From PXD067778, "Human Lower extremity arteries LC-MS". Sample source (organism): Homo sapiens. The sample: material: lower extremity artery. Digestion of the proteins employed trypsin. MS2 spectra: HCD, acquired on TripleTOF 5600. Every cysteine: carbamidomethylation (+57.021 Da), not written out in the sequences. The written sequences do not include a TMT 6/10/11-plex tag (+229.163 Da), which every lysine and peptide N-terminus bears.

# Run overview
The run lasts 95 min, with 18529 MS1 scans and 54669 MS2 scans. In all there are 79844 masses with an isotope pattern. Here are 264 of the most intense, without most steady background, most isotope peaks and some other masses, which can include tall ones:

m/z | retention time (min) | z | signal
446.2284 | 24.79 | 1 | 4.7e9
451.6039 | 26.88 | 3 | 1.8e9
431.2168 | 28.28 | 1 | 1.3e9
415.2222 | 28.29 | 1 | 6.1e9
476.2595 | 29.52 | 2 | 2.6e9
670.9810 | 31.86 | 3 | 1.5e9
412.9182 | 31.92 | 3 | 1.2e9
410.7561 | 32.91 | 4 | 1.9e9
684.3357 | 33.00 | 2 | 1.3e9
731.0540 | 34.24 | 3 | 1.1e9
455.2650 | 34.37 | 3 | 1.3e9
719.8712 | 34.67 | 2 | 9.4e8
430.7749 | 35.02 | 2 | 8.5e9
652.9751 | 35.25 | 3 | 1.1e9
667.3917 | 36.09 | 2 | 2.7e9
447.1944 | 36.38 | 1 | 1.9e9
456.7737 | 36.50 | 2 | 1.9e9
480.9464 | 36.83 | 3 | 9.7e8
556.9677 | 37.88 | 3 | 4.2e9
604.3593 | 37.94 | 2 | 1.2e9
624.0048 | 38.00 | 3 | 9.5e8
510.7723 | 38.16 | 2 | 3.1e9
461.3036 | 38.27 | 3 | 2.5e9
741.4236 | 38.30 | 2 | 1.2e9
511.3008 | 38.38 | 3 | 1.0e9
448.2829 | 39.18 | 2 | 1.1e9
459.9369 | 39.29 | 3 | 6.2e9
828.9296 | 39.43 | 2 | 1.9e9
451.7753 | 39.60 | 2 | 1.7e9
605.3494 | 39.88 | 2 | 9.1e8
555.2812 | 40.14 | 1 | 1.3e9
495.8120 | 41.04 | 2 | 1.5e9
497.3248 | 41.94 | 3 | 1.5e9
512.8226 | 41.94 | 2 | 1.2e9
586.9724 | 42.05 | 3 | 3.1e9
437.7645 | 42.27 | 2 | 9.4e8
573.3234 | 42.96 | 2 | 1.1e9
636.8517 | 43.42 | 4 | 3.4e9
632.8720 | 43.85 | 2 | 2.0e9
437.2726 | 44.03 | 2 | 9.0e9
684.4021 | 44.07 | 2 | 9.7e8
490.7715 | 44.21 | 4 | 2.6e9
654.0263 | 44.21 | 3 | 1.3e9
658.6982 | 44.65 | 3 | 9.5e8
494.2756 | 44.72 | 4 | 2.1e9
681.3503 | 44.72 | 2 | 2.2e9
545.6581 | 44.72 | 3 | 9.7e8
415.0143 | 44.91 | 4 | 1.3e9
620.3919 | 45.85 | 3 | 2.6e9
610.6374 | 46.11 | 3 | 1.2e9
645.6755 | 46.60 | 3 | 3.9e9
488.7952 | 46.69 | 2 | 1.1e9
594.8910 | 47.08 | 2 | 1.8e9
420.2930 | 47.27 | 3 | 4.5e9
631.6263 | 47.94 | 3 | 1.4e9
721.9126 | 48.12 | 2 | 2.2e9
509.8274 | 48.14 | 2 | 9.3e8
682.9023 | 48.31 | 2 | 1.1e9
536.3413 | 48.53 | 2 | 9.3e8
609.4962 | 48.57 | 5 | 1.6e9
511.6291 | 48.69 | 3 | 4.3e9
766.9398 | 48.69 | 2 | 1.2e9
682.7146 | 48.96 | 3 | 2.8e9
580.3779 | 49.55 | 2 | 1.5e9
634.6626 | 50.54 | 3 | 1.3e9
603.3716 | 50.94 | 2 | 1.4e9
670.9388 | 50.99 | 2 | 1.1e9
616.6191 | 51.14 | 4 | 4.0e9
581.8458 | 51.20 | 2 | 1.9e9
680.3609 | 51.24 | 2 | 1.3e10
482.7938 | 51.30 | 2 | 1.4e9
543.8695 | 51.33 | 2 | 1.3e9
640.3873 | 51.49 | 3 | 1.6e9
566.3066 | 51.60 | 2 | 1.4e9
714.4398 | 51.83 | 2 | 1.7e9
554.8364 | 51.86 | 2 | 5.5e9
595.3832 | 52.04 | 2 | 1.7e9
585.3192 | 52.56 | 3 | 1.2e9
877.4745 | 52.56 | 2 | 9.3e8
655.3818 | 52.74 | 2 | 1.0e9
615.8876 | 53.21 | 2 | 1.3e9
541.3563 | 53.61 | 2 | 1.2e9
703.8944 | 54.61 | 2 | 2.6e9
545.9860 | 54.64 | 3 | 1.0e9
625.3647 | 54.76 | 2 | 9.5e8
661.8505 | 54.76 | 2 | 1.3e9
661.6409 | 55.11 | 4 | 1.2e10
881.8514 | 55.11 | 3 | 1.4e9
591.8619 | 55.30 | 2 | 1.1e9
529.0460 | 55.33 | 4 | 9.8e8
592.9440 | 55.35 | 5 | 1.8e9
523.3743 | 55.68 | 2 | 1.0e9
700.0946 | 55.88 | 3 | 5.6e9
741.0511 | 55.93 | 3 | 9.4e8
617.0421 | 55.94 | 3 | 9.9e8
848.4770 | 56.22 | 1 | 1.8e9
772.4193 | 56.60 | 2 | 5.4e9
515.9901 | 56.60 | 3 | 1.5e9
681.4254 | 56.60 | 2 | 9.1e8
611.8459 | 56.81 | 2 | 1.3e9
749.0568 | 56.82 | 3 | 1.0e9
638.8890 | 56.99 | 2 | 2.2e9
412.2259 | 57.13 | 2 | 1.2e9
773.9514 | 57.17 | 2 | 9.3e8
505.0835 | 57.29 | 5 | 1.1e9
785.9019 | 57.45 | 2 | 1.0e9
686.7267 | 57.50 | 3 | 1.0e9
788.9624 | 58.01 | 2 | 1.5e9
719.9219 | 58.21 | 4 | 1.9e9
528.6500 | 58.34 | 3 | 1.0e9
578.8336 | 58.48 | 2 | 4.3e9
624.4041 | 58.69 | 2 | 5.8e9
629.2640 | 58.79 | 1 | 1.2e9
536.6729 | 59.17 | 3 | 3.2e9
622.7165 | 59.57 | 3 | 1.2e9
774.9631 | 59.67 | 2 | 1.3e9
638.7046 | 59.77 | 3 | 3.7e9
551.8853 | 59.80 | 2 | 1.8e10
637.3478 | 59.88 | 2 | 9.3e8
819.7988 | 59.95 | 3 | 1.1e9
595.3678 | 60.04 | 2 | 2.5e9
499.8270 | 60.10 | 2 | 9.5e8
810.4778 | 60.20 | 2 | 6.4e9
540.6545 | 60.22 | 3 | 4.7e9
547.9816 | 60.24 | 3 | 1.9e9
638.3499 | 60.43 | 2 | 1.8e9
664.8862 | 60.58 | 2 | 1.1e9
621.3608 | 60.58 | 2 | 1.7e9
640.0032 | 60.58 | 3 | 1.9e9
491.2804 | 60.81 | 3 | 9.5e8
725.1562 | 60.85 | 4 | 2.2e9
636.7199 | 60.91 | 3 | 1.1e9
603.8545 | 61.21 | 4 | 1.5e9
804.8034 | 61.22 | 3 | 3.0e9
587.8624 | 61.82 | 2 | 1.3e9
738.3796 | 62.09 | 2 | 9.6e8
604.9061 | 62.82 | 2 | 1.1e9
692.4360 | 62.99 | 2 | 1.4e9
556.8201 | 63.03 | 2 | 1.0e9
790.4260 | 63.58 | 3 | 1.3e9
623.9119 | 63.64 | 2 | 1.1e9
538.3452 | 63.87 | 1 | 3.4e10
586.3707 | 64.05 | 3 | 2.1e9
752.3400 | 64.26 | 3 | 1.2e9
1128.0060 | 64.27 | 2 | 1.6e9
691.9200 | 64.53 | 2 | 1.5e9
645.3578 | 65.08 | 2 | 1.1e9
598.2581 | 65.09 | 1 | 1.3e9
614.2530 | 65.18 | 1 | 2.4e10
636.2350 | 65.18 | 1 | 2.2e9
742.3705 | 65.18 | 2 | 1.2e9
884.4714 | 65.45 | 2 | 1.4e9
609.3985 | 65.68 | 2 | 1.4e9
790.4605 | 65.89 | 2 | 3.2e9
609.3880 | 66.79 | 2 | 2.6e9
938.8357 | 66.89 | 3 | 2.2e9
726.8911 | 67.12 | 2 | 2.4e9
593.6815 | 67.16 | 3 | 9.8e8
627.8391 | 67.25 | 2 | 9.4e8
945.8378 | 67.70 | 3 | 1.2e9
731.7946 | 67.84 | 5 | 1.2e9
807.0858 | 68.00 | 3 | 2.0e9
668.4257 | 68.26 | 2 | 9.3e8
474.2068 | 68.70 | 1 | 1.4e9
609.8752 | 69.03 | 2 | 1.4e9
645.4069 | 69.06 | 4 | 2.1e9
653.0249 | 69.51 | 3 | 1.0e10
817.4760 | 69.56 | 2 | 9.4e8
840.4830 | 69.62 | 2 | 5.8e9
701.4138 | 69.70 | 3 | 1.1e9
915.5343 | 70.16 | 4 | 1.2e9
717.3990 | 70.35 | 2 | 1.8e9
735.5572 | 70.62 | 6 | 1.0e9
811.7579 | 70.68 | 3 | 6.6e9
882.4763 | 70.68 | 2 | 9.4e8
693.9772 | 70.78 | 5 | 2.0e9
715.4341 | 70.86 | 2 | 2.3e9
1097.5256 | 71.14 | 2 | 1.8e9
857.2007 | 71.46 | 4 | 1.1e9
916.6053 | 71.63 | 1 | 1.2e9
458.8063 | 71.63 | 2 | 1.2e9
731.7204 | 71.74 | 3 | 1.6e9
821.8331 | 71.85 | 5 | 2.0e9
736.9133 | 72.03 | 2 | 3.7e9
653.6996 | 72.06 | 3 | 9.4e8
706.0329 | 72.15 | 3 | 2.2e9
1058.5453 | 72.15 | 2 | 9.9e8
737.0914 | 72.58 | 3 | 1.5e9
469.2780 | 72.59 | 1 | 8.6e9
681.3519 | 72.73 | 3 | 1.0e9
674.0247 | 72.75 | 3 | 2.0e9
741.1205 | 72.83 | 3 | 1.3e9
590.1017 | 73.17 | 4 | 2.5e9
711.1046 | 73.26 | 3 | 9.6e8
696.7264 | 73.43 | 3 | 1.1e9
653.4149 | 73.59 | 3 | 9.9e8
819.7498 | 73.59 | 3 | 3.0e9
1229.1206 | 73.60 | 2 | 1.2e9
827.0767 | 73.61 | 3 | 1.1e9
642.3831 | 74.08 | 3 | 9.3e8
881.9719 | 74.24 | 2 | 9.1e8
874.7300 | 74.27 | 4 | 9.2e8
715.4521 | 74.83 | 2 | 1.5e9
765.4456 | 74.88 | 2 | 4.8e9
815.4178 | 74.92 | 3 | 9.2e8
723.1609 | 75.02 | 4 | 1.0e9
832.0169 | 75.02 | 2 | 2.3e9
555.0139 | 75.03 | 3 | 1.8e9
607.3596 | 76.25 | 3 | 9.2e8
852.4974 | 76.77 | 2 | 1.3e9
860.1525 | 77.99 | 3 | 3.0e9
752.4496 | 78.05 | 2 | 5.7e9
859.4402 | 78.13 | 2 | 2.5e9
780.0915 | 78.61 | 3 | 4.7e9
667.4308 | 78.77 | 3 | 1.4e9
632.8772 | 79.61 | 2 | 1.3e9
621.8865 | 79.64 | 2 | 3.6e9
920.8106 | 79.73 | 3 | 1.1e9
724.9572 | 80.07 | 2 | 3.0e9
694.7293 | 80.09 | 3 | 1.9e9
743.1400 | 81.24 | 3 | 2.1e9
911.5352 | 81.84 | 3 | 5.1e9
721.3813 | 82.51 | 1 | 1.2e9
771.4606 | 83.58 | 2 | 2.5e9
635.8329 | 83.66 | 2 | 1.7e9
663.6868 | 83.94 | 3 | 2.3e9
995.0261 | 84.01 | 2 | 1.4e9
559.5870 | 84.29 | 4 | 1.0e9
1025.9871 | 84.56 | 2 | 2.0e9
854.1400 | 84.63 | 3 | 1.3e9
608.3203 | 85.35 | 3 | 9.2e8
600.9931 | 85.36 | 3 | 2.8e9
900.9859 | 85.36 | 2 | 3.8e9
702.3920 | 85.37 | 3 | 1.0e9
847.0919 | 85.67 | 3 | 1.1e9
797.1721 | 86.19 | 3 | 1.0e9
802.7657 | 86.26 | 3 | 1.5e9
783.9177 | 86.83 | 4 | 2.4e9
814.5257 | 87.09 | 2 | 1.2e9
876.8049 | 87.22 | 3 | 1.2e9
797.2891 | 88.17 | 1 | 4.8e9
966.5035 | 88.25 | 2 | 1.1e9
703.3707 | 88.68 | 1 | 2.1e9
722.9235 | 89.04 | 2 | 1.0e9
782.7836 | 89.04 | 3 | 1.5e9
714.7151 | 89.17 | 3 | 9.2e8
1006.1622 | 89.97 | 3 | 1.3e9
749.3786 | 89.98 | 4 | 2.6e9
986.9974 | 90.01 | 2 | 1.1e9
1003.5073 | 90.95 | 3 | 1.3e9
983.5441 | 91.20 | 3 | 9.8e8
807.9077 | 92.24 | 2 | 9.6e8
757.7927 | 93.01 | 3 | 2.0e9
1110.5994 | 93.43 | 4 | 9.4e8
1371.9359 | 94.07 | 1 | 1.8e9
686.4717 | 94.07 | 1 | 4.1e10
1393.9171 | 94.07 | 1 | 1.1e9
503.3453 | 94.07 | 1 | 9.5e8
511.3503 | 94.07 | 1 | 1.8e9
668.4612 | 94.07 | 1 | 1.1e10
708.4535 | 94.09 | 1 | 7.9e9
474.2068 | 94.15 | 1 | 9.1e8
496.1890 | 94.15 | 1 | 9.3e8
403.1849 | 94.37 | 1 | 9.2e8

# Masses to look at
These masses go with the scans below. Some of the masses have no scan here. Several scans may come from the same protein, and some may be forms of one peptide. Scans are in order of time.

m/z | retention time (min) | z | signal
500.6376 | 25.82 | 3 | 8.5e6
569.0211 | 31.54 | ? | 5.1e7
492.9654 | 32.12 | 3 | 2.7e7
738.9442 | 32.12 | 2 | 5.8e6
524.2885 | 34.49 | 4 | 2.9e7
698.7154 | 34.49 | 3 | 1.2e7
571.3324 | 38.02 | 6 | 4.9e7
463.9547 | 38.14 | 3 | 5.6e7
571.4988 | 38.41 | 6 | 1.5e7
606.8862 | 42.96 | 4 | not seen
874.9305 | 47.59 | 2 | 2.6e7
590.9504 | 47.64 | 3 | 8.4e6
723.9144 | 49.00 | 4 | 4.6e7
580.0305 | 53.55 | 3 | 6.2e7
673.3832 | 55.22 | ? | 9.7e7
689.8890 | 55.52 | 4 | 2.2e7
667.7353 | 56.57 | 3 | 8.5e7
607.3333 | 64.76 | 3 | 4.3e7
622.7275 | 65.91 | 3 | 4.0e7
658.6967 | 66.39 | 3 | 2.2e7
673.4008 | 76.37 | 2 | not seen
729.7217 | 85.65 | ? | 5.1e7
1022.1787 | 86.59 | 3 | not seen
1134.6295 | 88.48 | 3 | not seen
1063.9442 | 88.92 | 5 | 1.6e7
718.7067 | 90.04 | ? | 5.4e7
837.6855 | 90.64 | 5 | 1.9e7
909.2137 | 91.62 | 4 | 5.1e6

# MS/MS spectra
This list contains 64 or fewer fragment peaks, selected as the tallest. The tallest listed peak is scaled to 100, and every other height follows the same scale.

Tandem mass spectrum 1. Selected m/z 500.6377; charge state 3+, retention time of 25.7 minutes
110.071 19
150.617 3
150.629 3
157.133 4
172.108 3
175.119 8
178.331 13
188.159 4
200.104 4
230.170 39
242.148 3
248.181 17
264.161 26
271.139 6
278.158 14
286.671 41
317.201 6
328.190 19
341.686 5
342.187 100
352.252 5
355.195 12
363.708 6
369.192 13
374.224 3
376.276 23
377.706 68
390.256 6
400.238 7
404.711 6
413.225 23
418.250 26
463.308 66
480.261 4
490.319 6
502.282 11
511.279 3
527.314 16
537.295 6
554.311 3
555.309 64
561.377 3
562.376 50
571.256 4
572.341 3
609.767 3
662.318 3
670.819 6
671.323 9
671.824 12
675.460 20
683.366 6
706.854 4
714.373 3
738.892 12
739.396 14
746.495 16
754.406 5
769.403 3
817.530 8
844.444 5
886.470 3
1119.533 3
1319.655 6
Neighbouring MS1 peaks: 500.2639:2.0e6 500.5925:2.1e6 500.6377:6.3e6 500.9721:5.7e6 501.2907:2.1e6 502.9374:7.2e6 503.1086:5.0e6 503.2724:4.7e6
Identified fragments:
- 376.276: y(1) +K
- 463.308: y(2) +S
- 562.376: y(3) +V
- 675.460: y(4) +I
- 746.495: y(5) +A
- 817.530: y(6) +A
- 317.201: b(1) +S
- 418.250: b(2) +T
- 555.309: b(3) +H
- 278.158: b(3)(2+)
- 683.366: b(4) +Q
- 342.187: b(4)(2+)
- 754.406: b(5) +A
- 377.706: b(5)(2+)
- 413.225: b(6)(2+) +A
- 400.238: b(2)-H2O
- 537.295: b(3)-H2O
- 369.192: b(5)-NH3(2+)
- 404.711: b(6)-NH3(2+)
- 390.256: a(2)
- 527.314: a(3)
- 172.108: internal-QA-CO
- 200.104: internal-QA
- 271.139: internal-QAA
- 110.071: imm H
- 230.170: whole tag
Assignment: STHQAAIVSK
P(correct): 0.99

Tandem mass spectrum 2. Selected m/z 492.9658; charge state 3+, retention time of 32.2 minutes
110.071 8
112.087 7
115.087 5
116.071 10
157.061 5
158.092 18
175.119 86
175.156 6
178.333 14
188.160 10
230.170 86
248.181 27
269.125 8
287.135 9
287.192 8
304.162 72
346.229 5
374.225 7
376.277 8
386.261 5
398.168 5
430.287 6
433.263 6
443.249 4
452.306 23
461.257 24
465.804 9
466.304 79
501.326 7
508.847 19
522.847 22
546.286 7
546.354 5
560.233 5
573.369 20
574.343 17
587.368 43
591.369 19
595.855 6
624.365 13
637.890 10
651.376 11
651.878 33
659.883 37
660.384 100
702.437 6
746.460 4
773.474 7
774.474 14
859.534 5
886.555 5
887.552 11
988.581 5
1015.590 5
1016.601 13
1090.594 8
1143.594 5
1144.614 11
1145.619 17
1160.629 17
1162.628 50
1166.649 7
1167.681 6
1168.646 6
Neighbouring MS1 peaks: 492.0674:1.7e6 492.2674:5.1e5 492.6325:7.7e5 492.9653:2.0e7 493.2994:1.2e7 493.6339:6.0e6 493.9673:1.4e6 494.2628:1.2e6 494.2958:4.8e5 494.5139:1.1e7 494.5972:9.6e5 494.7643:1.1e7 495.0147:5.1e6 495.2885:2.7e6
Identified fragments:
- 175.119: y(1) +R
- 304.162: y(2) +E
- 546.286: y(4) +IE
- 595.855: y(8)(2+)
- 287.192: b(1) +G
- 374.225: b(2) +S
- 461.257: b(3) +S
- 574.343: b(4) +L
- 466.304: b(5)(2+) +K
- 522.847: b(6)(2+) +I
- 587.368: b(7)(2+) +E
- 158.092: y(1)-NH3
- 287.135: y(2)-NH3
- 443.249: b(3)-H2O
- 346.229: a(2)
- 433.263: a(3)
- 112.087: imm R-NH3
- 230.170: whole tag
Assignment: GSSLKIEER
P(correct): 0.99

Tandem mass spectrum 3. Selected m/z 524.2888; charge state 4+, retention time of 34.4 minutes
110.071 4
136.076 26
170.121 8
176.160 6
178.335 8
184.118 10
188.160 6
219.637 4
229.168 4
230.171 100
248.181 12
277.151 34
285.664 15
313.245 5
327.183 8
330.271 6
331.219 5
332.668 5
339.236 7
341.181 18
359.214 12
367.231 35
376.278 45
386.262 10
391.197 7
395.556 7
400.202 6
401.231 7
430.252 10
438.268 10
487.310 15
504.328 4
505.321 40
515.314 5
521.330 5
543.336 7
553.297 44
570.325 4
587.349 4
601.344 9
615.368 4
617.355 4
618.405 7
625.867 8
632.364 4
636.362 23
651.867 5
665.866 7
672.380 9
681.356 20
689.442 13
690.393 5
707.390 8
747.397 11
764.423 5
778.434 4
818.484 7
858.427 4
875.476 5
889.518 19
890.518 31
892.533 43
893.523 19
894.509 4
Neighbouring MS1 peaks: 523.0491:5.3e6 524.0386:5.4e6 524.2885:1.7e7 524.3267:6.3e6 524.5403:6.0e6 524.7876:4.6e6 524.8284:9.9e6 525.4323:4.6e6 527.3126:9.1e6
Identified fragments:
- 376.278: y(1) +K
- 505.321: y(2) +E
- 636.362: y(3) +M
- 764.423: y(4) +Q
- 625.867: y(6)(2+) +KE
- 707.390: y(7)(2+) +Y
- 367.231: b(1) +H
- 184.118: b(1)(2+)
- 438.268: b(2) +A
- 219.637: b(2)(2+)
- 553.297: b(3) +D
- 277.151: b(3)(2+)
- 681.356: b(4) +Q
- 341.181: b(4)(2+)
- 601.344: b(6)(2+) +YK
- 401.231: b(6)(3+)
- 665.866: b(7)(2+) +E
- 487.310: y(2)-H2O
- 747.397: y(4)-NH3
- 617.355: y(6)-NH3(2+)
- 332.668: b(4)-NH3(2+)
- 339.236: a(1)
- 521.330: internal-YK
- 615.368: internal-KEQ
- 778.434: internal-QYKE
- 110.071: imm H
- 136.076: imm Y
- 230.171: whole tag
Assignment: HADQYKEQMEK
P(correct): 0.99

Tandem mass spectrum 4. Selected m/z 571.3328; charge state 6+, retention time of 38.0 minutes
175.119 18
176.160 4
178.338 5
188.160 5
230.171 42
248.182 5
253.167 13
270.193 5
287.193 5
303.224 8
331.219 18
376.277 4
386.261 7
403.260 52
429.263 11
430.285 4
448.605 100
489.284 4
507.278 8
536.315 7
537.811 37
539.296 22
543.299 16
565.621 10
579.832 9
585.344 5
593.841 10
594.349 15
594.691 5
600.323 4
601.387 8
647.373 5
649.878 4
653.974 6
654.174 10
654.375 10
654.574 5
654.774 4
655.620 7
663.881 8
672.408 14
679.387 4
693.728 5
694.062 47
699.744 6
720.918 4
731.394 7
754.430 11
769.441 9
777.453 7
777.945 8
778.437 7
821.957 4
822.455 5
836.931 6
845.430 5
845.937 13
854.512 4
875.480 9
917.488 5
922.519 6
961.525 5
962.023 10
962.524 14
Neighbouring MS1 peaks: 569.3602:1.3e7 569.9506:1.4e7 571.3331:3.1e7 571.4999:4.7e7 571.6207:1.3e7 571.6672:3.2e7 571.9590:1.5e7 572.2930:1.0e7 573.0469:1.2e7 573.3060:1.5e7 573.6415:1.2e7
Identified fragments:
- 175.119: y(1) +R
- 403.260: y(5)(2+)
- 489.284: y(7)(2+) +GD
- 537.811: y(8)(2+) +P
- 672.408: y(10)(2+) +LR
- 448.605: y(10)(3+)
- 821.957: y(13)(2+) +PSD
- 699.744: y(15)(3+) +PK
- 331.219: b(1) +T
- 543.299: b(3) +PD
- 600.323: b(4) +G
- 536.315: b(6)(2+) +NK
- 579.832: b(7)(2+) +S
- 663.881: b(9)(2+) +PA
- 694.062: b(14)(3+)
- 720.918: y(11)-H2O(2+)
- 303.224: a(1)
- 270.193: internal-LR
- 754.430: internal-PKPSD
- 230.171: whole tag
- 822.455: y(13)(2+) isotope
Assignment: TPDGNKSPAPKPSDLRPGDVSSKR
P(correct): 0.99

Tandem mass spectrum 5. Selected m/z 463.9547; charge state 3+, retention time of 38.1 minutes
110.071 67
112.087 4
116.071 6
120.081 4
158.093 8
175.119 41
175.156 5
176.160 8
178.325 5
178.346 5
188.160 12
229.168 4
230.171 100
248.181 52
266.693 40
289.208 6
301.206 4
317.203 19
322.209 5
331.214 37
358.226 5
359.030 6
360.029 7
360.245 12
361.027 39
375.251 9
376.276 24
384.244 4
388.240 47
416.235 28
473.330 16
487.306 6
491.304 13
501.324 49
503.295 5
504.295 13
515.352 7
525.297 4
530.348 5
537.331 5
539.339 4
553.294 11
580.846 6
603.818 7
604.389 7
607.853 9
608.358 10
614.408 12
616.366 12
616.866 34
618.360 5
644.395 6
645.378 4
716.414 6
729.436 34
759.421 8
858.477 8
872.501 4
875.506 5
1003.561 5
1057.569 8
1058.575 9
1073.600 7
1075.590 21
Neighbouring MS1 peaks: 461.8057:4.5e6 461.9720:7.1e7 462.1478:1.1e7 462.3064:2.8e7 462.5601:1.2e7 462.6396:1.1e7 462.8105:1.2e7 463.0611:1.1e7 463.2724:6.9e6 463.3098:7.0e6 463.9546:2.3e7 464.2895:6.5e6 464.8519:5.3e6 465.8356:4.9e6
Identified fragments:
- 175.119: y(1) +R
- 266.693: y(2)(2+) +K
- 331.214: y(3)(2+) +E
- 537.331: y(7)(2+)
- 317.203: b(1) +S
- 388.240: b(2) +A
- 501.324: b(3) +L
- 614.408: b(4) +L
- 729.436: b(5) +D
- 858.477: b(6) +E
- 158.093: y(1)-NH3
- 515.352: y(2)-NH3
- 644.395: y(3)-NH3
- 322.209: y(3)-H2O(2+)
- 759.421: y(4)-NH3
- 872.501: y(5)-NH3
- 289.208: a(1)
- 360.245: a(2)
- 473.330: a(3)
- 112.087: imm R-NH3
- 230.171: whole tag
Assignment: SALLDEKR
P(correct): 0.99

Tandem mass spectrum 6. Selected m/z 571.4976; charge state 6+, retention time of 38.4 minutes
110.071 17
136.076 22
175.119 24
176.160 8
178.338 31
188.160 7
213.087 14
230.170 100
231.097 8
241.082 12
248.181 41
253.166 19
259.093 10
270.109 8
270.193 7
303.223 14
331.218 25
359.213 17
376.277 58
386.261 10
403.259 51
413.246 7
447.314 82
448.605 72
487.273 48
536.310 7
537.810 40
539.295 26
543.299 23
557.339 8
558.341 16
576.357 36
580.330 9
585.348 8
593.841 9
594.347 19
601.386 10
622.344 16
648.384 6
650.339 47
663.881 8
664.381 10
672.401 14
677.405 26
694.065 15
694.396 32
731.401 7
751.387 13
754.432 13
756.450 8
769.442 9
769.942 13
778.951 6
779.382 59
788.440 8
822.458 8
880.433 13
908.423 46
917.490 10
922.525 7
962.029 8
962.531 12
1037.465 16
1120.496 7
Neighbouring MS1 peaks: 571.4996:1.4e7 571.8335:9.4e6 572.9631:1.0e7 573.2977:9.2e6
Identified fragments:
- 175.119: y(1) +R
- 403.259: y(5)(2+)
- 537.810: y(8)(2+) +PGD
- 672.401: y(10)(2+) +LR
- 448.605: y(10)(3+)
- 331.218: b(1) +T
- 543.299: b(3) +PD
- 580.330: b(7)(2+)
- 694.396: b(14)(3+)
- 303.223: a(1)
- 270.109: internal-PDG
- 754.432: internal-PKPSD
- 230.170: whole tag
Assignment: TPDGN[Deamidated]KSPAPKPSDLRPGDVSSKR
P(correct): 0.20
Other contenders: TPDGNKSPAPKPSDLRPGDVSSKR picked at isotope +1 (0.15); something else (0.65)

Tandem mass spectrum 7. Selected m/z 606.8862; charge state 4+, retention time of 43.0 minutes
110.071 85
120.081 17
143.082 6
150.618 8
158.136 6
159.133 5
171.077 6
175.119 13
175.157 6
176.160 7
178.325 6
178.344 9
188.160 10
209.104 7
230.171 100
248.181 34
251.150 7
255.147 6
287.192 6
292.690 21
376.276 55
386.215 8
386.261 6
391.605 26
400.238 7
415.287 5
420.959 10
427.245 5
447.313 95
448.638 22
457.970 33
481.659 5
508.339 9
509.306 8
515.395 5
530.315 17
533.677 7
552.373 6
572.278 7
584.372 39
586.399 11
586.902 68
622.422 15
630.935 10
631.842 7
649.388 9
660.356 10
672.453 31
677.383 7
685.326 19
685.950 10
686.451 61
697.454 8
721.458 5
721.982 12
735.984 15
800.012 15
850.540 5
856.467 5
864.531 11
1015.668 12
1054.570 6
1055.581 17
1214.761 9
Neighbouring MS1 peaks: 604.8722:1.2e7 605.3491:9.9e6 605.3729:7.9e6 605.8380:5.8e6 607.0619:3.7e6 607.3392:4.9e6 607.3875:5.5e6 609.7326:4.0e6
Identified fragments:
- 376.276: y(1) +K
- 447.313: y(2) +A
- 584.372: y(3) +H
- 292.690: y(3)(2+)
- 697.454: y(4) +L
- 586.902: b(4)(2+)
- 391.605: b(4)(3+)
- 622.422: b(5)(2+) +A
- 415.287: b(5)(3+)
- 686.451: b(6)(2+) +Q
- 457.970: b(6)(3+)
- 735.984: b(7)(2+) +V
- 800.012: b(8)(2+) +Q
- 533.677: b(8)(3+)
- 864.531: b(9)(2+) +E
- 209.104: internal-HA
- 251.150: internal-LH
- 110.071: imm H
- 230.171: whole tag
Assignment: KKLDAQVQELHAK
P(correct): 0.99

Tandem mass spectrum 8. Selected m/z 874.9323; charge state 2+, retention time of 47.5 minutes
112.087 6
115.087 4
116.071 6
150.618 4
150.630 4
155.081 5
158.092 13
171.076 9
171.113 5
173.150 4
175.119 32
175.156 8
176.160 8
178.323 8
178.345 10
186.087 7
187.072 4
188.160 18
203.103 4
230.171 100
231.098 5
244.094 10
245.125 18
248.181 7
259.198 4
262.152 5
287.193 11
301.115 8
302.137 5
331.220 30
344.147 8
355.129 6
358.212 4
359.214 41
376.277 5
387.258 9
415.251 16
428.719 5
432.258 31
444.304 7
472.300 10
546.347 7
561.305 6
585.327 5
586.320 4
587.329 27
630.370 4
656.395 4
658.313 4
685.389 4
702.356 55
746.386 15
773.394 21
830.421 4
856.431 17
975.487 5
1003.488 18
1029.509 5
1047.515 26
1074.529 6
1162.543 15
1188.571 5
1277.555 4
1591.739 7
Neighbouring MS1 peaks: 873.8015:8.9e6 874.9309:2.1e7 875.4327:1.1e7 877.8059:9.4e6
Identified fragments:
- 175.119: y(1) +R
- 262.152: y(2) +S
- 432.258: y(4) +GL
- 561.305: y(5) +E
- 746.386: y(7) +AN
- 1047.515: y(10) +ATE
- 1162.543: y(11) +D
- 1277.555: y(12) +D
- 359.214: b(1) +E
- 472.300: b(2) +L
- 587.329: b(3) +D
- 702.356: b(4) +D
- 773.394: b(5) +A
- 1003.488: b(7) +TE
- 1074.529: b(8) +A
- 1188.571: b(9) +N
- 158.092: y(1)-NH3
- 245.125: y(2)-NH3
- 358.212: y(3)-NH3
- 658.313: y(6)-NH3
- 1029.509: y(10)-H2O
- 856.431: b(6)-H2O
- 331.220: a(1)
- 444.304: a(2)
- 975.487: a(7)
- 171.113: internal-GL
- 186.087: internal-AN
- 187.072: internal-DA
- 203.103: internal-TE-CO
- 231.098: internal-TE
- 244.094: internal-NE
- 301.115: internal-NEG
- 302.137: internal-ATE
- 344.147: internal-LDD
- 112.087: imm R-NH3
- 230.171: whole tag
Assignment: ELDDATEANEGLSR
P(correct): 0.99

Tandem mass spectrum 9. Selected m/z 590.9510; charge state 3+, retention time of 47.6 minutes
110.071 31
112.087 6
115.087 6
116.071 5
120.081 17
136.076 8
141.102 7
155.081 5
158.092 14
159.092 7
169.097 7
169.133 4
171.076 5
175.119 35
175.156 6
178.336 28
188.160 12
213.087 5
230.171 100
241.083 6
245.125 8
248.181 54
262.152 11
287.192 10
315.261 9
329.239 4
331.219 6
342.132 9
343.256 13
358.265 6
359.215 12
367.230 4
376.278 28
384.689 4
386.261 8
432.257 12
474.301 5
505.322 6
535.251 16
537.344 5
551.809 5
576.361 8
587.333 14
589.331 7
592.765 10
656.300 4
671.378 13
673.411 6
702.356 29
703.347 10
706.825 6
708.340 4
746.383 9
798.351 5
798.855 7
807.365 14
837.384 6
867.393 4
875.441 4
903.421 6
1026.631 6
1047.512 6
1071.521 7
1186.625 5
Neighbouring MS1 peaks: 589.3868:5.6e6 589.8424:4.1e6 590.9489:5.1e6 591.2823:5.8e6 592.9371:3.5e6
Compared with scan 8, the neutral mass is about 21.98 Da heavier. Shared peaks include scan 8's b(1), b(3), b(4), y(1), y(2), y(4) and y(7).
Identified fragments:
- 175.119: y(1) +R
- 262.152: y(2) +S
- 432.257: y(4) +GL
- 746.383: y(7) +ANE
- 535.251: y(10)(2+) +ATE[Cation:Na]
- 592.765: y(11)(2+) +D
- 706.825: y(13)(2+) +LD
- 359.215: b(1) +E
- 587.333: b(3) +LD
- 702.356: b(4) +D
- 158.092: y(1)-NH3
- 245.125: y(2)-NH3
- 331.219: a(1)
- 112.087: imm R-NH3
- 230.171: whole tag
Assignment: ELDDATEANEGLSR and a sodium ion in place of a proton (+21.982 Da), position not fixed by the fragments
P(correct): 0.90

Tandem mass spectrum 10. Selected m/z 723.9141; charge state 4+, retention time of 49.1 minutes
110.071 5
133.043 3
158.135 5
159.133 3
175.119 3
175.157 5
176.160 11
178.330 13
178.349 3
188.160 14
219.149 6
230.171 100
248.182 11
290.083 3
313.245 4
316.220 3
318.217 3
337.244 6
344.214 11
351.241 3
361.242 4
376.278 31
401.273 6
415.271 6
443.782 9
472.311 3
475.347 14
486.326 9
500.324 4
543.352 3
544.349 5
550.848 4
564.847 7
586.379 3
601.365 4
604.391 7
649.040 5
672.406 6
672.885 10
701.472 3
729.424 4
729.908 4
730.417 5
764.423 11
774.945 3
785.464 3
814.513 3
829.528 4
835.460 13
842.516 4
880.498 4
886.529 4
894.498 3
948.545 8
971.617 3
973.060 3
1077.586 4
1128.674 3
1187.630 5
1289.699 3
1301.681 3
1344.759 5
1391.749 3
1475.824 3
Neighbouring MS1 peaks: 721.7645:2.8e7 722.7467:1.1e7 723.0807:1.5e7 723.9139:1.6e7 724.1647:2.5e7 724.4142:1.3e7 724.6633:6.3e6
Identified fragments:
- 376.278: y(1) +K
- 475.347: y(2) +V
- 604.391: y(3) +E
- 764.423: y(4) +C
- 835.460: y(5) +A
- 948.545: y(6) +L
- 1077.586: y(7) +E
- 774.945: y(9)(2+) +NK
- 344.214: b(1) +N
- 701.472: b(2) +K
- 351.241: b(2)(2+)
- 829.528: b(3) +Q
- 415.271: b(3)(2+)
- 443.782: b(4)(2+) +G
- 500.324: b(5)(2+) +L
- 564.847: b(6)(2+) +E
- 1344.759: b(8) +TD
- 672.885: b(8)(2+)
- 729.908: b(9)(2+) +N
- 973.060: b(11)(2+) +KE
- 649.040: b(11)(3+)
- 586.379: y(3)-H2O
- 316.220: a(1)
- 543.352: internal-KQG
- 133.043: imm C(cam)
- 230.171: whole tag
- 730.417: b(9)(2+) isotope
Assignment: NKQGLETDNKELACEVK
P(correct): 0.99

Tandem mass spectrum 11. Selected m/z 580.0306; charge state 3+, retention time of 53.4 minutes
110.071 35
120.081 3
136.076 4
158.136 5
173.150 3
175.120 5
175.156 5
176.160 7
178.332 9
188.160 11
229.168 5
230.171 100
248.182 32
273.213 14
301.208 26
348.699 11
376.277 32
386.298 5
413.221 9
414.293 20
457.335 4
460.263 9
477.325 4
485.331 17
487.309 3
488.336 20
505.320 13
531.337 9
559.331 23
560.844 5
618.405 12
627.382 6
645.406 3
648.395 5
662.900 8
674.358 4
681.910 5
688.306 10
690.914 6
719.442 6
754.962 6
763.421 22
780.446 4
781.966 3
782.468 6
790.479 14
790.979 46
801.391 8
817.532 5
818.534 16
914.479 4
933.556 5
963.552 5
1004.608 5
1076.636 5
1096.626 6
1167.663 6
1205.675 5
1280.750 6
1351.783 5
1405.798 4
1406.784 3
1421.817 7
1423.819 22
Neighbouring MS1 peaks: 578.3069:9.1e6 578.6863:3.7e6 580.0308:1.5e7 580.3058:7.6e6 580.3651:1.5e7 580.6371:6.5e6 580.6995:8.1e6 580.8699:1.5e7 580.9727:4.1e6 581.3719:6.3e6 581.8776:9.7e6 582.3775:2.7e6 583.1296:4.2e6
Identified fragments:
- 376.277: y(1) +K
- 505.320: y(2) +E
- 618.405: y(3) +L
- 488.336: y(4)(2+) +K
- 627.382: y(6)(2+) +YD
- 662.900: y(7)(2+) +A
- 719.442: y(8)(2+) +L
- 301.208: b(1) +A
- 414.293: b(2) +L
- 485.331: b(3) +A
- 648.395: b(4) +Y
- 763.421: b(5) +D
- 560.844: b(6)(2+) +K
- 681.910: b(8)(2+) +LE
- 487.309: y(2)-H2O
- 273.213: a(1)
- 386.298: a(2)
- 457.335: a(3)
- 136.076: imm Y
- 230.171: whole tag
Assignment: ALAYDKLEK
P(correct): 0.99

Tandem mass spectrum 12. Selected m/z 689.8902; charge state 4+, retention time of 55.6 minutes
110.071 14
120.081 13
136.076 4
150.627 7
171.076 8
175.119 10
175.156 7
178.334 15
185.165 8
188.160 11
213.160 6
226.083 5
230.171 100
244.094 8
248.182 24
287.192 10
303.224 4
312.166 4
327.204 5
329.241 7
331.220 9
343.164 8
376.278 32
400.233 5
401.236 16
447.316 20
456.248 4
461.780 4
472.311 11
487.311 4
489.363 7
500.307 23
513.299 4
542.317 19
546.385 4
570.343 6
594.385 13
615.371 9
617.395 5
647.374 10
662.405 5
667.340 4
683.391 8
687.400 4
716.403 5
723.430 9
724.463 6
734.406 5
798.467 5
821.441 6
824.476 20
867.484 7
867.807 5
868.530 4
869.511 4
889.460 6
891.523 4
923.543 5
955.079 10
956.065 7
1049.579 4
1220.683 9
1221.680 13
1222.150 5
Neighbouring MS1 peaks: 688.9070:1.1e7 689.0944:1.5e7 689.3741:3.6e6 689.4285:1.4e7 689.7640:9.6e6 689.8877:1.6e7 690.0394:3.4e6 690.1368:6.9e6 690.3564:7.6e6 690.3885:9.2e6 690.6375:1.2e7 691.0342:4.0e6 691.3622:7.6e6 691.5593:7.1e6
Identified fragments:
- 376.278: y(1) +K
- 489.363: y(2) +L
- 546.385: y(3) +G
- 798.467: y(11)(2+)
- 869.511: y(13)(2+) +AA
- 287.192: b(1) +G
- 401.236: b(2) +N
- 500.307: b(3) +V
- 647.374: b(4) +F
- 734.406: b(5) +S
- 821.441: b(6) +S
- 716.403: b(5)-H2O
- 472.311: a(3)
- 120.081: imm F
- 230.171: whole tag
Assignment: GNVFSSPTAAGTPNKETAGLK and a sodium ion in place of a proton (+21.982 Da), position not fixed by the fragments
P(correct): 0.90

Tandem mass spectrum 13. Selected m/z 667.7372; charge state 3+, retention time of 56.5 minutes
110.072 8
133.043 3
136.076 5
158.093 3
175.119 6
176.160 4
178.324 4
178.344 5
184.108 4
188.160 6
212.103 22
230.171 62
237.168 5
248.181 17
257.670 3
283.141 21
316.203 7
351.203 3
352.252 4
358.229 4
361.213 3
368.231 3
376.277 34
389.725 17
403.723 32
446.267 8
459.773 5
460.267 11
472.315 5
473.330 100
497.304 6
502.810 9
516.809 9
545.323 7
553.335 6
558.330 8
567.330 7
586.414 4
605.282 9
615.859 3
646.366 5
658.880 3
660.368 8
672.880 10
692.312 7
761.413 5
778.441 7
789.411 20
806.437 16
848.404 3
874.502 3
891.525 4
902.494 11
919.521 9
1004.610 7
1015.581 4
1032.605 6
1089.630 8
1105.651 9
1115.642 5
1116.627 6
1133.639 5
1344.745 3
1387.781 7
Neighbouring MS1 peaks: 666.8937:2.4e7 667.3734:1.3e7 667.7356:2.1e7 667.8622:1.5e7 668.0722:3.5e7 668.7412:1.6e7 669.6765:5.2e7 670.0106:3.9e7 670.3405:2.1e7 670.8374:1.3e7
Identified fragments:
- 376.277: y(1) +K
- 473.330: y(2) +P
- 237.168: y(2)(2+)
- 586.414: y(3) +I
- 358.229: b(1) +Q
- 257.670: b(2)(2+) +R
- 806.437: b(4) +YE
- 403.723: b(4)(2+)
- 919.521: b(5) +I
- 460.267: b(5)(2+)
- 1032.605: b(6) +L
- 516.809: b(6)(2+)
- 567.330: b(7)(2+) +T
- 615.859: b(8)(2+) +P
- 1344.745: b(9) +N
- 672.880: b(9)(2+)
- 497.304: b(2)-NH3
- 660.368: b(3)-NH3
- 789.411: b(4)-NH3
- 902.494: b(5)-NH3
- 1015.581: b(6)-NH3
- 1115.642: b(7)-H2O
- 1116.627: b(7)-NH3
- 558.330: b(7)-H2O(2+)
- 778.441: a(4)
- 891.525: a(5)
- 1004.610: a(6)
- 184.108: internal-PN-CO
- 212.103: internal-PN
- 283.141: internal-PNA
- 136.076: imm Y
- 230.171: whole tag
Assignment: QRYEILTPNAIPK
P(correct): 0.99

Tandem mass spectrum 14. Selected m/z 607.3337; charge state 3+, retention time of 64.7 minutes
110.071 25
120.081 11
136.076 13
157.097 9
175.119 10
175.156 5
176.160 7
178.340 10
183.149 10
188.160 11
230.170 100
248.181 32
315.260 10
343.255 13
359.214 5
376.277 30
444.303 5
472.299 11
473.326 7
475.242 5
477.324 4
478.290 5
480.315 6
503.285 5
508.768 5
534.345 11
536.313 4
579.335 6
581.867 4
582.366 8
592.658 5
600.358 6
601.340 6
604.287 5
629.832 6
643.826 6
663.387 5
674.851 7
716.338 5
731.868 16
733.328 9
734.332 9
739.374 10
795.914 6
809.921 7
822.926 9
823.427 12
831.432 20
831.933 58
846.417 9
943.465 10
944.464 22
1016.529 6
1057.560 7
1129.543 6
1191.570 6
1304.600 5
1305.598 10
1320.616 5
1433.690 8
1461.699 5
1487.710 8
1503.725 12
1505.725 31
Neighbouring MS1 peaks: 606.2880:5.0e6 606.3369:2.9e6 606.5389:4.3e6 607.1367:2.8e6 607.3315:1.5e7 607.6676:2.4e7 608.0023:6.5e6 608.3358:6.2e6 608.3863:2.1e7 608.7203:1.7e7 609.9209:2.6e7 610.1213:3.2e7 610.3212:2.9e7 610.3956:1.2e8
Identified fragments:
- 376.277: y(1) +K
- 477.324: y(2) +T
- 534.345: y(3) +G
- 674.851: y(10)(2+)
- 739.374: y(11)(2+) +E
- 343.255: b(1) +L
- 472.299: b(2) +E
- 600.358: b(3) +Q
- 315.260: a(1)
- 444.303: a(2)
- 136.076: imm Y
- 230.170: whole tag
Assignment: LEQYTSAIEGTK plus a sodium ion in place of a proton (+21.982 Da), site not determined
P(correct): 0.90

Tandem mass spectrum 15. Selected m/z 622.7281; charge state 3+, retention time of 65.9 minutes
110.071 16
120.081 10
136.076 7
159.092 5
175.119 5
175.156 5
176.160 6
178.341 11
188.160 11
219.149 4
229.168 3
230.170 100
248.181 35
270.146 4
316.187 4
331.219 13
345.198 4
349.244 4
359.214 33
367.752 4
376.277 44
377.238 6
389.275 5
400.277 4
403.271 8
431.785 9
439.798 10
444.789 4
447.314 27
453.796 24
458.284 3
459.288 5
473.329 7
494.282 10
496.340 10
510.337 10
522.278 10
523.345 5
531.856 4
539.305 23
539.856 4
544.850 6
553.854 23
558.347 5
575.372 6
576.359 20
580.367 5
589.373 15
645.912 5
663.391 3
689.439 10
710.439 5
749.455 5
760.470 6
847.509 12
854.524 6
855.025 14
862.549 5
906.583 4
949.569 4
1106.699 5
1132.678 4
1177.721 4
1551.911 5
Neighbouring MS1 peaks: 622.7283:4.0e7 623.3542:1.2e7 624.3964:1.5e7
Identified fragments:
- 376.277: y(1) +K
- 447.314: y(2) +A
- 576.359: y(3) +E
- 689.439: y(4) +L
- 760.470: y(5) +A
- 847.509: y(6) +S
- 1132.678: y(9) +ATI
- 377.238: b(1) +F
- 367.752: b(2)(2+) +K
- 403.271: b(3)(2+) +A
- 906.583: b(4) +T
- 453.796: b(4)(2+)
- 510.337: b(5)(2+) +I
- 1106.699: b(6) +S
- 553.854: b(6)(2+)
- 589.373: b(7)(2+) +A
- 645.912: b(8)(2+) +L
- 710.439: b(9)(2+) +E
- 558.347: y(3)-H2O
- 444.789: b(4)-H2O(2+)
- 544.850: b(6)-H2O(2+)
- 580.367: b(7)-H2O(2+)
- 349.244: a(1)
- 120.081: imm F
- 230.170: whole tag
Assignment: FKATISALEAK
P(correct): 0.99

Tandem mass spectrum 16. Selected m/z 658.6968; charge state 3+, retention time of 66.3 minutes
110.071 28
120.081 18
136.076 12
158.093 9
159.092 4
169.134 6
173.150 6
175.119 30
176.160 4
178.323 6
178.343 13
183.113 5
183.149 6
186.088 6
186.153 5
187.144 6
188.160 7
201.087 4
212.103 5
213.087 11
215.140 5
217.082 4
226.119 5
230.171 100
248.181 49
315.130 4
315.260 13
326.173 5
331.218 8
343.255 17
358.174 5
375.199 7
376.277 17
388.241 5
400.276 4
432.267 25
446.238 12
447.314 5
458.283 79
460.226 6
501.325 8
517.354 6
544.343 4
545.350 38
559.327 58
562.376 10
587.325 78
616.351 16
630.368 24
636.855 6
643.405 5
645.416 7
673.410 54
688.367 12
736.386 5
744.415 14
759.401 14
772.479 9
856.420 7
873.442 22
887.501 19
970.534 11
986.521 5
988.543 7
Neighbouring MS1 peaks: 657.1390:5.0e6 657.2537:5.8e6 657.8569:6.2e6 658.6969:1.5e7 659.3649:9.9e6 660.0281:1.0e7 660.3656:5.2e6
Identified fragments:
- 175.119: y(1) +R
- 375.199: y(3) +AE
- 446.238: y(4) +A
- 559.327: y(5) +L
- 688.367: y(6) +E
- 759.401: y(7) +A
- 873.442: y(8) +N
- 986.521: y(9) +L
- 331.218: b(1) +T
- 432.267: b(2) +T
- 545.350: b(3) +L
- 673.410: b(4) +Q
- 772.479: b(5) +V
- 887.501: b(6) +D
- 988.543: b(7) +T
- 158.093: y(1)-NH3
- 358.174: y(3)-NH3
- 856.420: y(8)-NH3
- 970.534: b(7)-H2O
- 517.354: a(3)
- 645.416: a(4)
- 315.130: internal-NAE
- 230.171: whole tag
Assignment: TTLQVDTLNAELAAER
P(correct): 0.99

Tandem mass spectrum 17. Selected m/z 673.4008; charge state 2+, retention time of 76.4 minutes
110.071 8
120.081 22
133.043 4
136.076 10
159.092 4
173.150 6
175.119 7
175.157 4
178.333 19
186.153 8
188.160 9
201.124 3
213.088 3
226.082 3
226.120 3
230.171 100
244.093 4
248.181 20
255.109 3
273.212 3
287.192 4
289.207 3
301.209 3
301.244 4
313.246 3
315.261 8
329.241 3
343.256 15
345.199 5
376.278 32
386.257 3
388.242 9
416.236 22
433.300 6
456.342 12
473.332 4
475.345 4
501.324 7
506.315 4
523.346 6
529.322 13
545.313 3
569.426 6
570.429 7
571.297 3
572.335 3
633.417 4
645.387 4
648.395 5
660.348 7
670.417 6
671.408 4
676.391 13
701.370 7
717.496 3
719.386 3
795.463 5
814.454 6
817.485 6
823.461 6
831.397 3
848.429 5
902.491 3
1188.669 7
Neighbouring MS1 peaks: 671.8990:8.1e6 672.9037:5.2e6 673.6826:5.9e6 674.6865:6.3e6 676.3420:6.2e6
Identified fragments:
- 376.278: y(1) +K
- 523.346: y(2) +F
- 670.417: y(3) +F
- 817.485: y(4) +F
- 287.192: b(1) +G
- 416.236: b(2) +E
- 529.322: b(3) +I
- 676.391: b(4) +F
- 823.461: b(5) +F
- 506.315: y(2)-NH3
- 388.242: a(2)
- 501.324: a(3)
- 648.395: a(4)
- 795.463: a(5)
- 120.081: imm F
- 230.171: whole tag
Assignment: GEIFFFK
P(correct): 0.95

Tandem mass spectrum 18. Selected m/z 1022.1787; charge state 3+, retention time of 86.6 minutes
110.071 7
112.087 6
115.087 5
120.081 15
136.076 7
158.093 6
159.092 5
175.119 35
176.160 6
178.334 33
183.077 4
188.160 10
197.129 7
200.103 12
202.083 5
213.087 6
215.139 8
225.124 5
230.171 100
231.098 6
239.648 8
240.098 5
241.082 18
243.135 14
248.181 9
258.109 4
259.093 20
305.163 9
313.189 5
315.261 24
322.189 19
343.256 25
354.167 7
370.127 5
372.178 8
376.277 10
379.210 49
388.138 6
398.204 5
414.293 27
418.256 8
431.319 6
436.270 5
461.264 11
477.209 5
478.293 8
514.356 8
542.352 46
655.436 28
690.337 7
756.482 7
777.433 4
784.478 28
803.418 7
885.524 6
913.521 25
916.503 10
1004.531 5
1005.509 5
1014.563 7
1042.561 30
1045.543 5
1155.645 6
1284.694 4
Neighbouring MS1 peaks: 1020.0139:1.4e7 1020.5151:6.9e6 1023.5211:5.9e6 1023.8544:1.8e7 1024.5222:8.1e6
Identified fragments:
- 175.119: y(1) +R
- 322.189: y(2) +F
- 478.293: y(3) +R
- 239.648: y(3)(2+)
- 343.256: b(1) +I
- 414.293: b(2) +A
- 542.352: b(3) +Q
- 655.436: b(4) +L
- 784.478: b(5) +E
- 913.521: b(6) +E
- 1042.561: b(7) +E
- 1155.645: b(8) +L
- 1284.694: b(9) +E
- 158.093: y(1)-NH3
- 305.163: y(2)-NH3
- 461.264: y(3)-NH3
- 690.337: y(5)-NH3
- 803.418: y(6)-NH3
- 916.503: y(7)-NH3
- 1045.543: y(8)-NH3
- 315.261: a(1)
- 514.356: a(3)
- 756.482: a(5)
- 885.524: a(6)
- 200.103: internal-AQ
- 202.083: internal-SN
- 215.139: internal-LE-CO
- 225.124: internal-LE-H2O
- 231.098: internal-EE-CO
- 240.098: internal-EQ-H2O
- 241.082: internal-EE-H2O
- 243.135: internal-LE
- 258.109: internal-EQ
- 259.093: internal-EE
- 313.189: internal-AQL
- 354.167: internal-LEE-H2O
- 370.127: internal-EEE-H2O
- 372.178: internal-LEE
- 388.138: internal-EEE
- 112.087: imm R-NH3
- 120.081: imm F
- 230.171: whole tag
Assignment: IAQLEEELEEEQSNMELLNDRFR
P(correct): 0.99

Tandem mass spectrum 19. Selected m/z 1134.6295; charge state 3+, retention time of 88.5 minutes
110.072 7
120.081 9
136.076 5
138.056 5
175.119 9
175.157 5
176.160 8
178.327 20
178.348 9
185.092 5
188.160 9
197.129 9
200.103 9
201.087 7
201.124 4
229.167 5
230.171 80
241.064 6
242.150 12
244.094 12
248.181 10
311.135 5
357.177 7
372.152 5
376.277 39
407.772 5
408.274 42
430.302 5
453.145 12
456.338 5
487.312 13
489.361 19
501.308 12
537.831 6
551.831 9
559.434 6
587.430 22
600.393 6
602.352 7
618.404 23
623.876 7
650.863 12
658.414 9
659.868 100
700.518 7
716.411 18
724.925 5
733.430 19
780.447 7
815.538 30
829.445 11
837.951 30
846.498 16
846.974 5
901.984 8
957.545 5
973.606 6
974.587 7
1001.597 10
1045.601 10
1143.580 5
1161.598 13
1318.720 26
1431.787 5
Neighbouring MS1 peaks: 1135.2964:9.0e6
Identified fragments:
- 376.277: y(1) +K
- 489.361: y(2) +L
- 618.404: y(3) +E
- 733.430: y(4) +D
- 974.587: y(6) +QI
- 1045.601: y(7) +A
- 587.430: b(1) +K
- 700.518: b(2) +L
- 815.538: b(3) +D
- 408.274: b(3)(2+)
- 1001.597: b(5) +GE
- 501.308: b(5)(2+)
- 551.831: b(6)(2+) +T
- 602.352: b(7)(2+) +T
- 1318.720: b(8) +D
- 659.868: b(8)(2+)
- 716.411: b(9)(2+) +L
- 780.447: b(10)(2+) +Q
- 837.951: b(11)(2+) +D
- 901.984: b(12)(2+) +Q
- 600.393: y(3)-H2O
- 957.545: y(6)-NH3
- 650.863: b(8)-H2O(2+)
- 829.445: b(11)-NH3(2+)
- 559.434: a(1)
- 973.606: a(5)
- 200.103: internal-QA
- 201.087: internal-AE
- 242.150: internal-LQ
- 244.094: internal-QD
- 357.177: internal-DLQ
- 372.152: internal-QDQ
- 230.171: whole tag
Assignment: KLDGETTDLQDQIAELQAQIDELK
P(correct): 0.99

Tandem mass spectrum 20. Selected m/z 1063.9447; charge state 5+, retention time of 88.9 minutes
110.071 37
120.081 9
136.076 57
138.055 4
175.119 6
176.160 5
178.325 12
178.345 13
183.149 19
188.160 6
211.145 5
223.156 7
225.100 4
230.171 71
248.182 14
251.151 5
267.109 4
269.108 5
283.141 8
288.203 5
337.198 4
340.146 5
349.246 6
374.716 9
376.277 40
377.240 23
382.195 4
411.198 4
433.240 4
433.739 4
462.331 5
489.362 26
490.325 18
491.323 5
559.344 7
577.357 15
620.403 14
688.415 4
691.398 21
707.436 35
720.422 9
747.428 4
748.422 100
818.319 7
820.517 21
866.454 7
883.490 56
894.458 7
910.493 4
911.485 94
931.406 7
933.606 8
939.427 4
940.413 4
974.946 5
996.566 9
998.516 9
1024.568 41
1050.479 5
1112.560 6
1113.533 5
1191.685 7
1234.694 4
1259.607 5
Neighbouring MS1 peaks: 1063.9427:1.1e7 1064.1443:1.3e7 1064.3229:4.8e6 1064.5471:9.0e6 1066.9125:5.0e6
Identified fragments:
- 376.277: y(1) +K
- 489.362: y(2) +L
- 620.403: y(3) +M
- 707.436: y(4) +S
- 820.517: y(5) +L
- 933.606: y(6) +I
- 1191.685: y(8) +EE
- 377.240: b(1) +F
- 490.325: b(2) +L
- 577.357: b(3) +S
- 691.398: b(4) +N
- 748.422: b(5) +G
- 911.485: b(6) +Y
- 1024.568: b(7) +I
- 559.344: b(3)-H2O
- 894.458: b(6)-NH3
- 349.246: a(1)
- 462.331: a(2)
- 720.422: a(5)
- 883.490: a(6)
- 183.149: internal-IP-CO
- 211.145: internal-IP
- 223.156: internal-HI-CO
- 225.100: internal-SH
- 251.151: internal-HI
- 267.109: internal-HE
- 269.108: internal-MH
- 283.141: internal-PGQ
- 340.146: internal-AMH
- 382.195: internal-MHI
- 411.198: internal-PGQQ
- 110.071: imm H
- 120.081: imm F
- 136.076: imm Y
- 230.171: whole tag
Assignment: FLSNGYIPIPGQQDKDNFQETMEAMHIMGFSHEEILSMLK picked at isotope +2
P(correct): 0.85
Other contenders: something else (0.15)

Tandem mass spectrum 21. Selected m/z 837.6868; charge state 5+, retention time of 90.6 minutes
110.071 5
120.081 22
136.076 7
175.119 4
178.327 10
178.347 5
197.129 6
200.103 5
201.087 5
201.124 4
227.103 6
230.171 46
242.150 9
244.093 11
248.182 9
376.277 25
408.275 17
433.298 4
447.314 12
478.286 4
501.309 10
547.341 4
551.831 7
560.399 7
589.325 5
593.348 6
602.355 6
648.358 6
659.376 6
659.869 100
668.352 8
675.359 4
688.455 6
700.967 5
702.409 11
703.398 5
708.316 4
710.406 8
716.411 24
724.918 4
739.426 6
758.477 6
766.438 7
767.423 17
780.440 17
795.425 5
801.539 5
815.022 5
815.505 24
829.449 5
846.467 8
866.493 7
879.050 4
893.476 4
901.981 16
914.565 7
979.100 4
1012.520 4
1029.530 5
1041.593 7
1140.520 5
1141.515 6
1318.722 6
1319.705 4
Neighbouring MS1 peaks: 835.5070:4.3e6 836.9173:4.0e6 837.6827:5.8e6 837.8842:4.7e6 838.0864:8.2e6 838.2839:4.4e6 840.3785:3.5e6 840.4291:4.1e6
Against scan 19, this peptide measures about 782.53 Da heavier. Shared peaks include scan 19's b(6)(2+), b(7)(2+), b(8), b(8)(2+), b(9)(2+), b(10)(2+), b(12)(2+) and y(1).
Identified fragments:
- 376.277: y(1) +K
- 447.314: y(2) +A
- 560.399: y(3) +L
- 688.455: y(4) +Q
- 801.539: y(5) +L
- 700.967: y(8)(2+) +ELK
- 758.477: y(9)(2+) +D
- 815.022: y(10)(2+) +I
- 879.050: y(11)(2+) +Q
- 914.565: y(12)(2+) +A
- 408.275: b(3)(2+) +KLD
- 501.309: b(5)(2+) +GE
- 551.831: b(6)(2+) +T
- 602.355: b(7)(2+) +T
- 1318.722: b(8) +D
- 659.869: b(8)(2+)
- 716.411: b(9)(2+) +L
- 780.440: b(10)(2+) +Q
- 901.981: b(12)(2+) +DQ
- 593.348: b(7)-H2O(2+)
- 893.476: b(12)-NH3(2+)
- 200.103: internal-QA
- 201.087: internal-AE
- 242.150: internal-LQ
- 244.093: internal-QD
- 230.171: whole tag
Assignment: KLDGETTDLQDQIAELQAQIDELKLQLAK
P(correct): 0.99

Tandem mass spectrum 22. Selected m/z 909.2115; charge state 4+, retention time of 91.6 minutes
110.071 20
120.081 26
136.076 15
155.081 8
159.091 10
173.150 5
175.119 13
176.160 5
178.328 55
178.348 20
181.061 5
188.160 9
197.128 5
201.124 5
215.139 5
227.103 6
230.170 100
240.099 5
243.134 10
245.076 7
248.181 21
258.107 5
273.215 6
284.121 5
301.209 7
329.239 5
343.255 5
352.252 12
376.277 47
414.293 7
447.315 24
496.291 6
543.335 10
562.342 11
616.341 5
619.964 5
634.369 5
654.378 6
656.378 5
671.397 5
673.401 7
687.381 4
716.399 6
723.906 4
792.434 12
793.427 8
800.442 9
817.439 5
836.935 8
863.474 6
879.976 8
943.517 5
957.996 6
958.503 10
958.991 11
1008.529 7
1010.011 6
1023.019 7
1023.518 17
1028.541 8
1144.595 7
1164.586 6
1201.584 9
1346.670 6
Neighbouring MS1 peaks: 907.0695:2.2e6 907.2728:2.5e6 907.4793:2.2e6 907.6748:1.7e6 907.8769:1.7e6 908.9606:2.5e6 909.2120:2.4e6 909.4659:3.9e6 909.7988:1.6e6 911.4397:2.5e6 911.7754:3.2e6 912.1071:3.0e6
Identified fragments:
- 376.277: y(1) +K
- 447.315: y(2) +A
- 562.342: y(3) +D
- 792.434: y(5) +TE
- 863.474: y(6) +A
- 301.209: b(1) +A
- 414.293: b(2) +L
- 543.335: b(3) +E
- 671.397: b(4) +Q
- 836.935: b(12)(2+)
- 957.996: b(14)(2+) +LE
- 273.215: a(1)
- 230.170: whole tag
- 958.503: b(14)(2+) isotope
Assignment: ALEQQVEEMRTQLEELEDELQATEDAK
P(correct): 0.90

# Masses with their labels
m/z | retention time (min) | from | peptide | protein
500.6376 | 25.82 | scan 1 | STHQAAIVSK | CALD1
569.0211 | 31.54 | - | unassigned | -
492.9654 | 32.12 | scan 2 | GSSLKIEER | CALD1
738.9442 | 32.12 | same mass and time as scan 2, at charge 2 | GSSLKIEER | CALD1
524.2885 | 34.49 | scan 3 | HADQYKEQMEK | MYH10
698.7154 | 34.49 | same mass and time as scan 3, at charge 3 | HADQYKEQMEK | MYH10
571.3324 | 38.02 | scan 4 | TPDGNKSPAPKPSDLRPGDVSSKR | CALD1
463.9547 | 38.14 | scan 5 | SALLDEKR | MYH10
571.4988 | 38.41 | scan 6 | TPDGN[Deamidated]KSPAPKPSDLRPGDVSSKR (only a guess) | CALD1, if the peptide is right
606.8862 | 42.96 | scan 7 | KKLDAQVQELHAK | MYH10
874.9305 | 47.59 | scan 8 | ELDDATEANEGLSR | MYH10
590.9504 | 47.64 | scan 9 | ELDDATEANEGLSR + a sodium ion in place of a proton (+21.982 Da) (site open) | MYH10
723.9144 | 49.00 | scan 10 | NKQGLETDNKELACEVK | MYH10
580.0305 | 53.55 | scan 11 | ALAYDKLEK | MYH10
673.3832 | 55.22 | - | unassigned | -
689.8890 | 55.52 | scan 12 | GNVFSSPTAAGTPNKETAGLK plus a sodium ion in place of a proton (+21.982 Da), site not determined | CALD1
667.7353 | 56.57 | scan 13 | QRYEILTPNAIPK | MYH10 (or a close relative)
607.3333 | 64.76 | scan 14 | LEQYTSAIEGTK with a sodium ion in place of a proton (+21.982 Da); the site is not settled | CALD1
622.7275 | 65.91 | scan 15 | FKATISALEAK | MYH10
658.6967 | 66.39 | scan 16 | TTLQVDTLNAELAAER | MYH10
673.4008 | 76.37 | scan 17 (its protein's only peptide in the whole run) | GEIFFFK | MMP2 (or a close relative) (rests on one peptide)
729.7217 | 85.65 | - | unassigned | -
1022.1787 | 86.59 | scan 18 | IAQLEEELEEEQSNMELLNDRFR | MYH10
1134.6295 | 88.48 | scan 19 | KLDGETTDLQDQIAELQAQIDELK | MYH10
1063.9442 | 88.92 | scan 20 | FLSNGYIPIPGQQDKDNFQETMEAMHIMGFSHEEILSMLK picked at isotope +2 | MYH10
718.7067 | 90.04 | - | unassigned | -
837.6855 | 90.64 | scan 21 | KLDGETTDLQDQIAELQAQIDELKLQLAK | MYH10
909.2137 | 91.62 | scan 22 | ALEQQVEEMRTQLEELEDELQATEDAK | MYH10

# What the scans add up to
- Scans 1, 2, 4, 12 and 14: 5 peptides of Caldesmon (CALD1, Q05682). These scans cover residues 641-649, 665-674, 679-690, 719-739 and 753-776 of its 793 residues. Scan 6 may belong here too.
- Scans 3, 5, 7, 8, 9, 10, 11, 13, 15, 16, 18, 19, 20, 21 and 22: 14 peptides of Myosin-10 (MYH10, P35580). These scans cover residues 309-348, 726-738, 1059-1087, 1225-1241, 1255-1267, 1412-1420, 1536-1562, 1725-1732, 1738-1760, 1762-1777, 1812-1822, 1864-1874 and 1906-1919 of its 1976 residues. 1 of the peptides could also come from a close relative.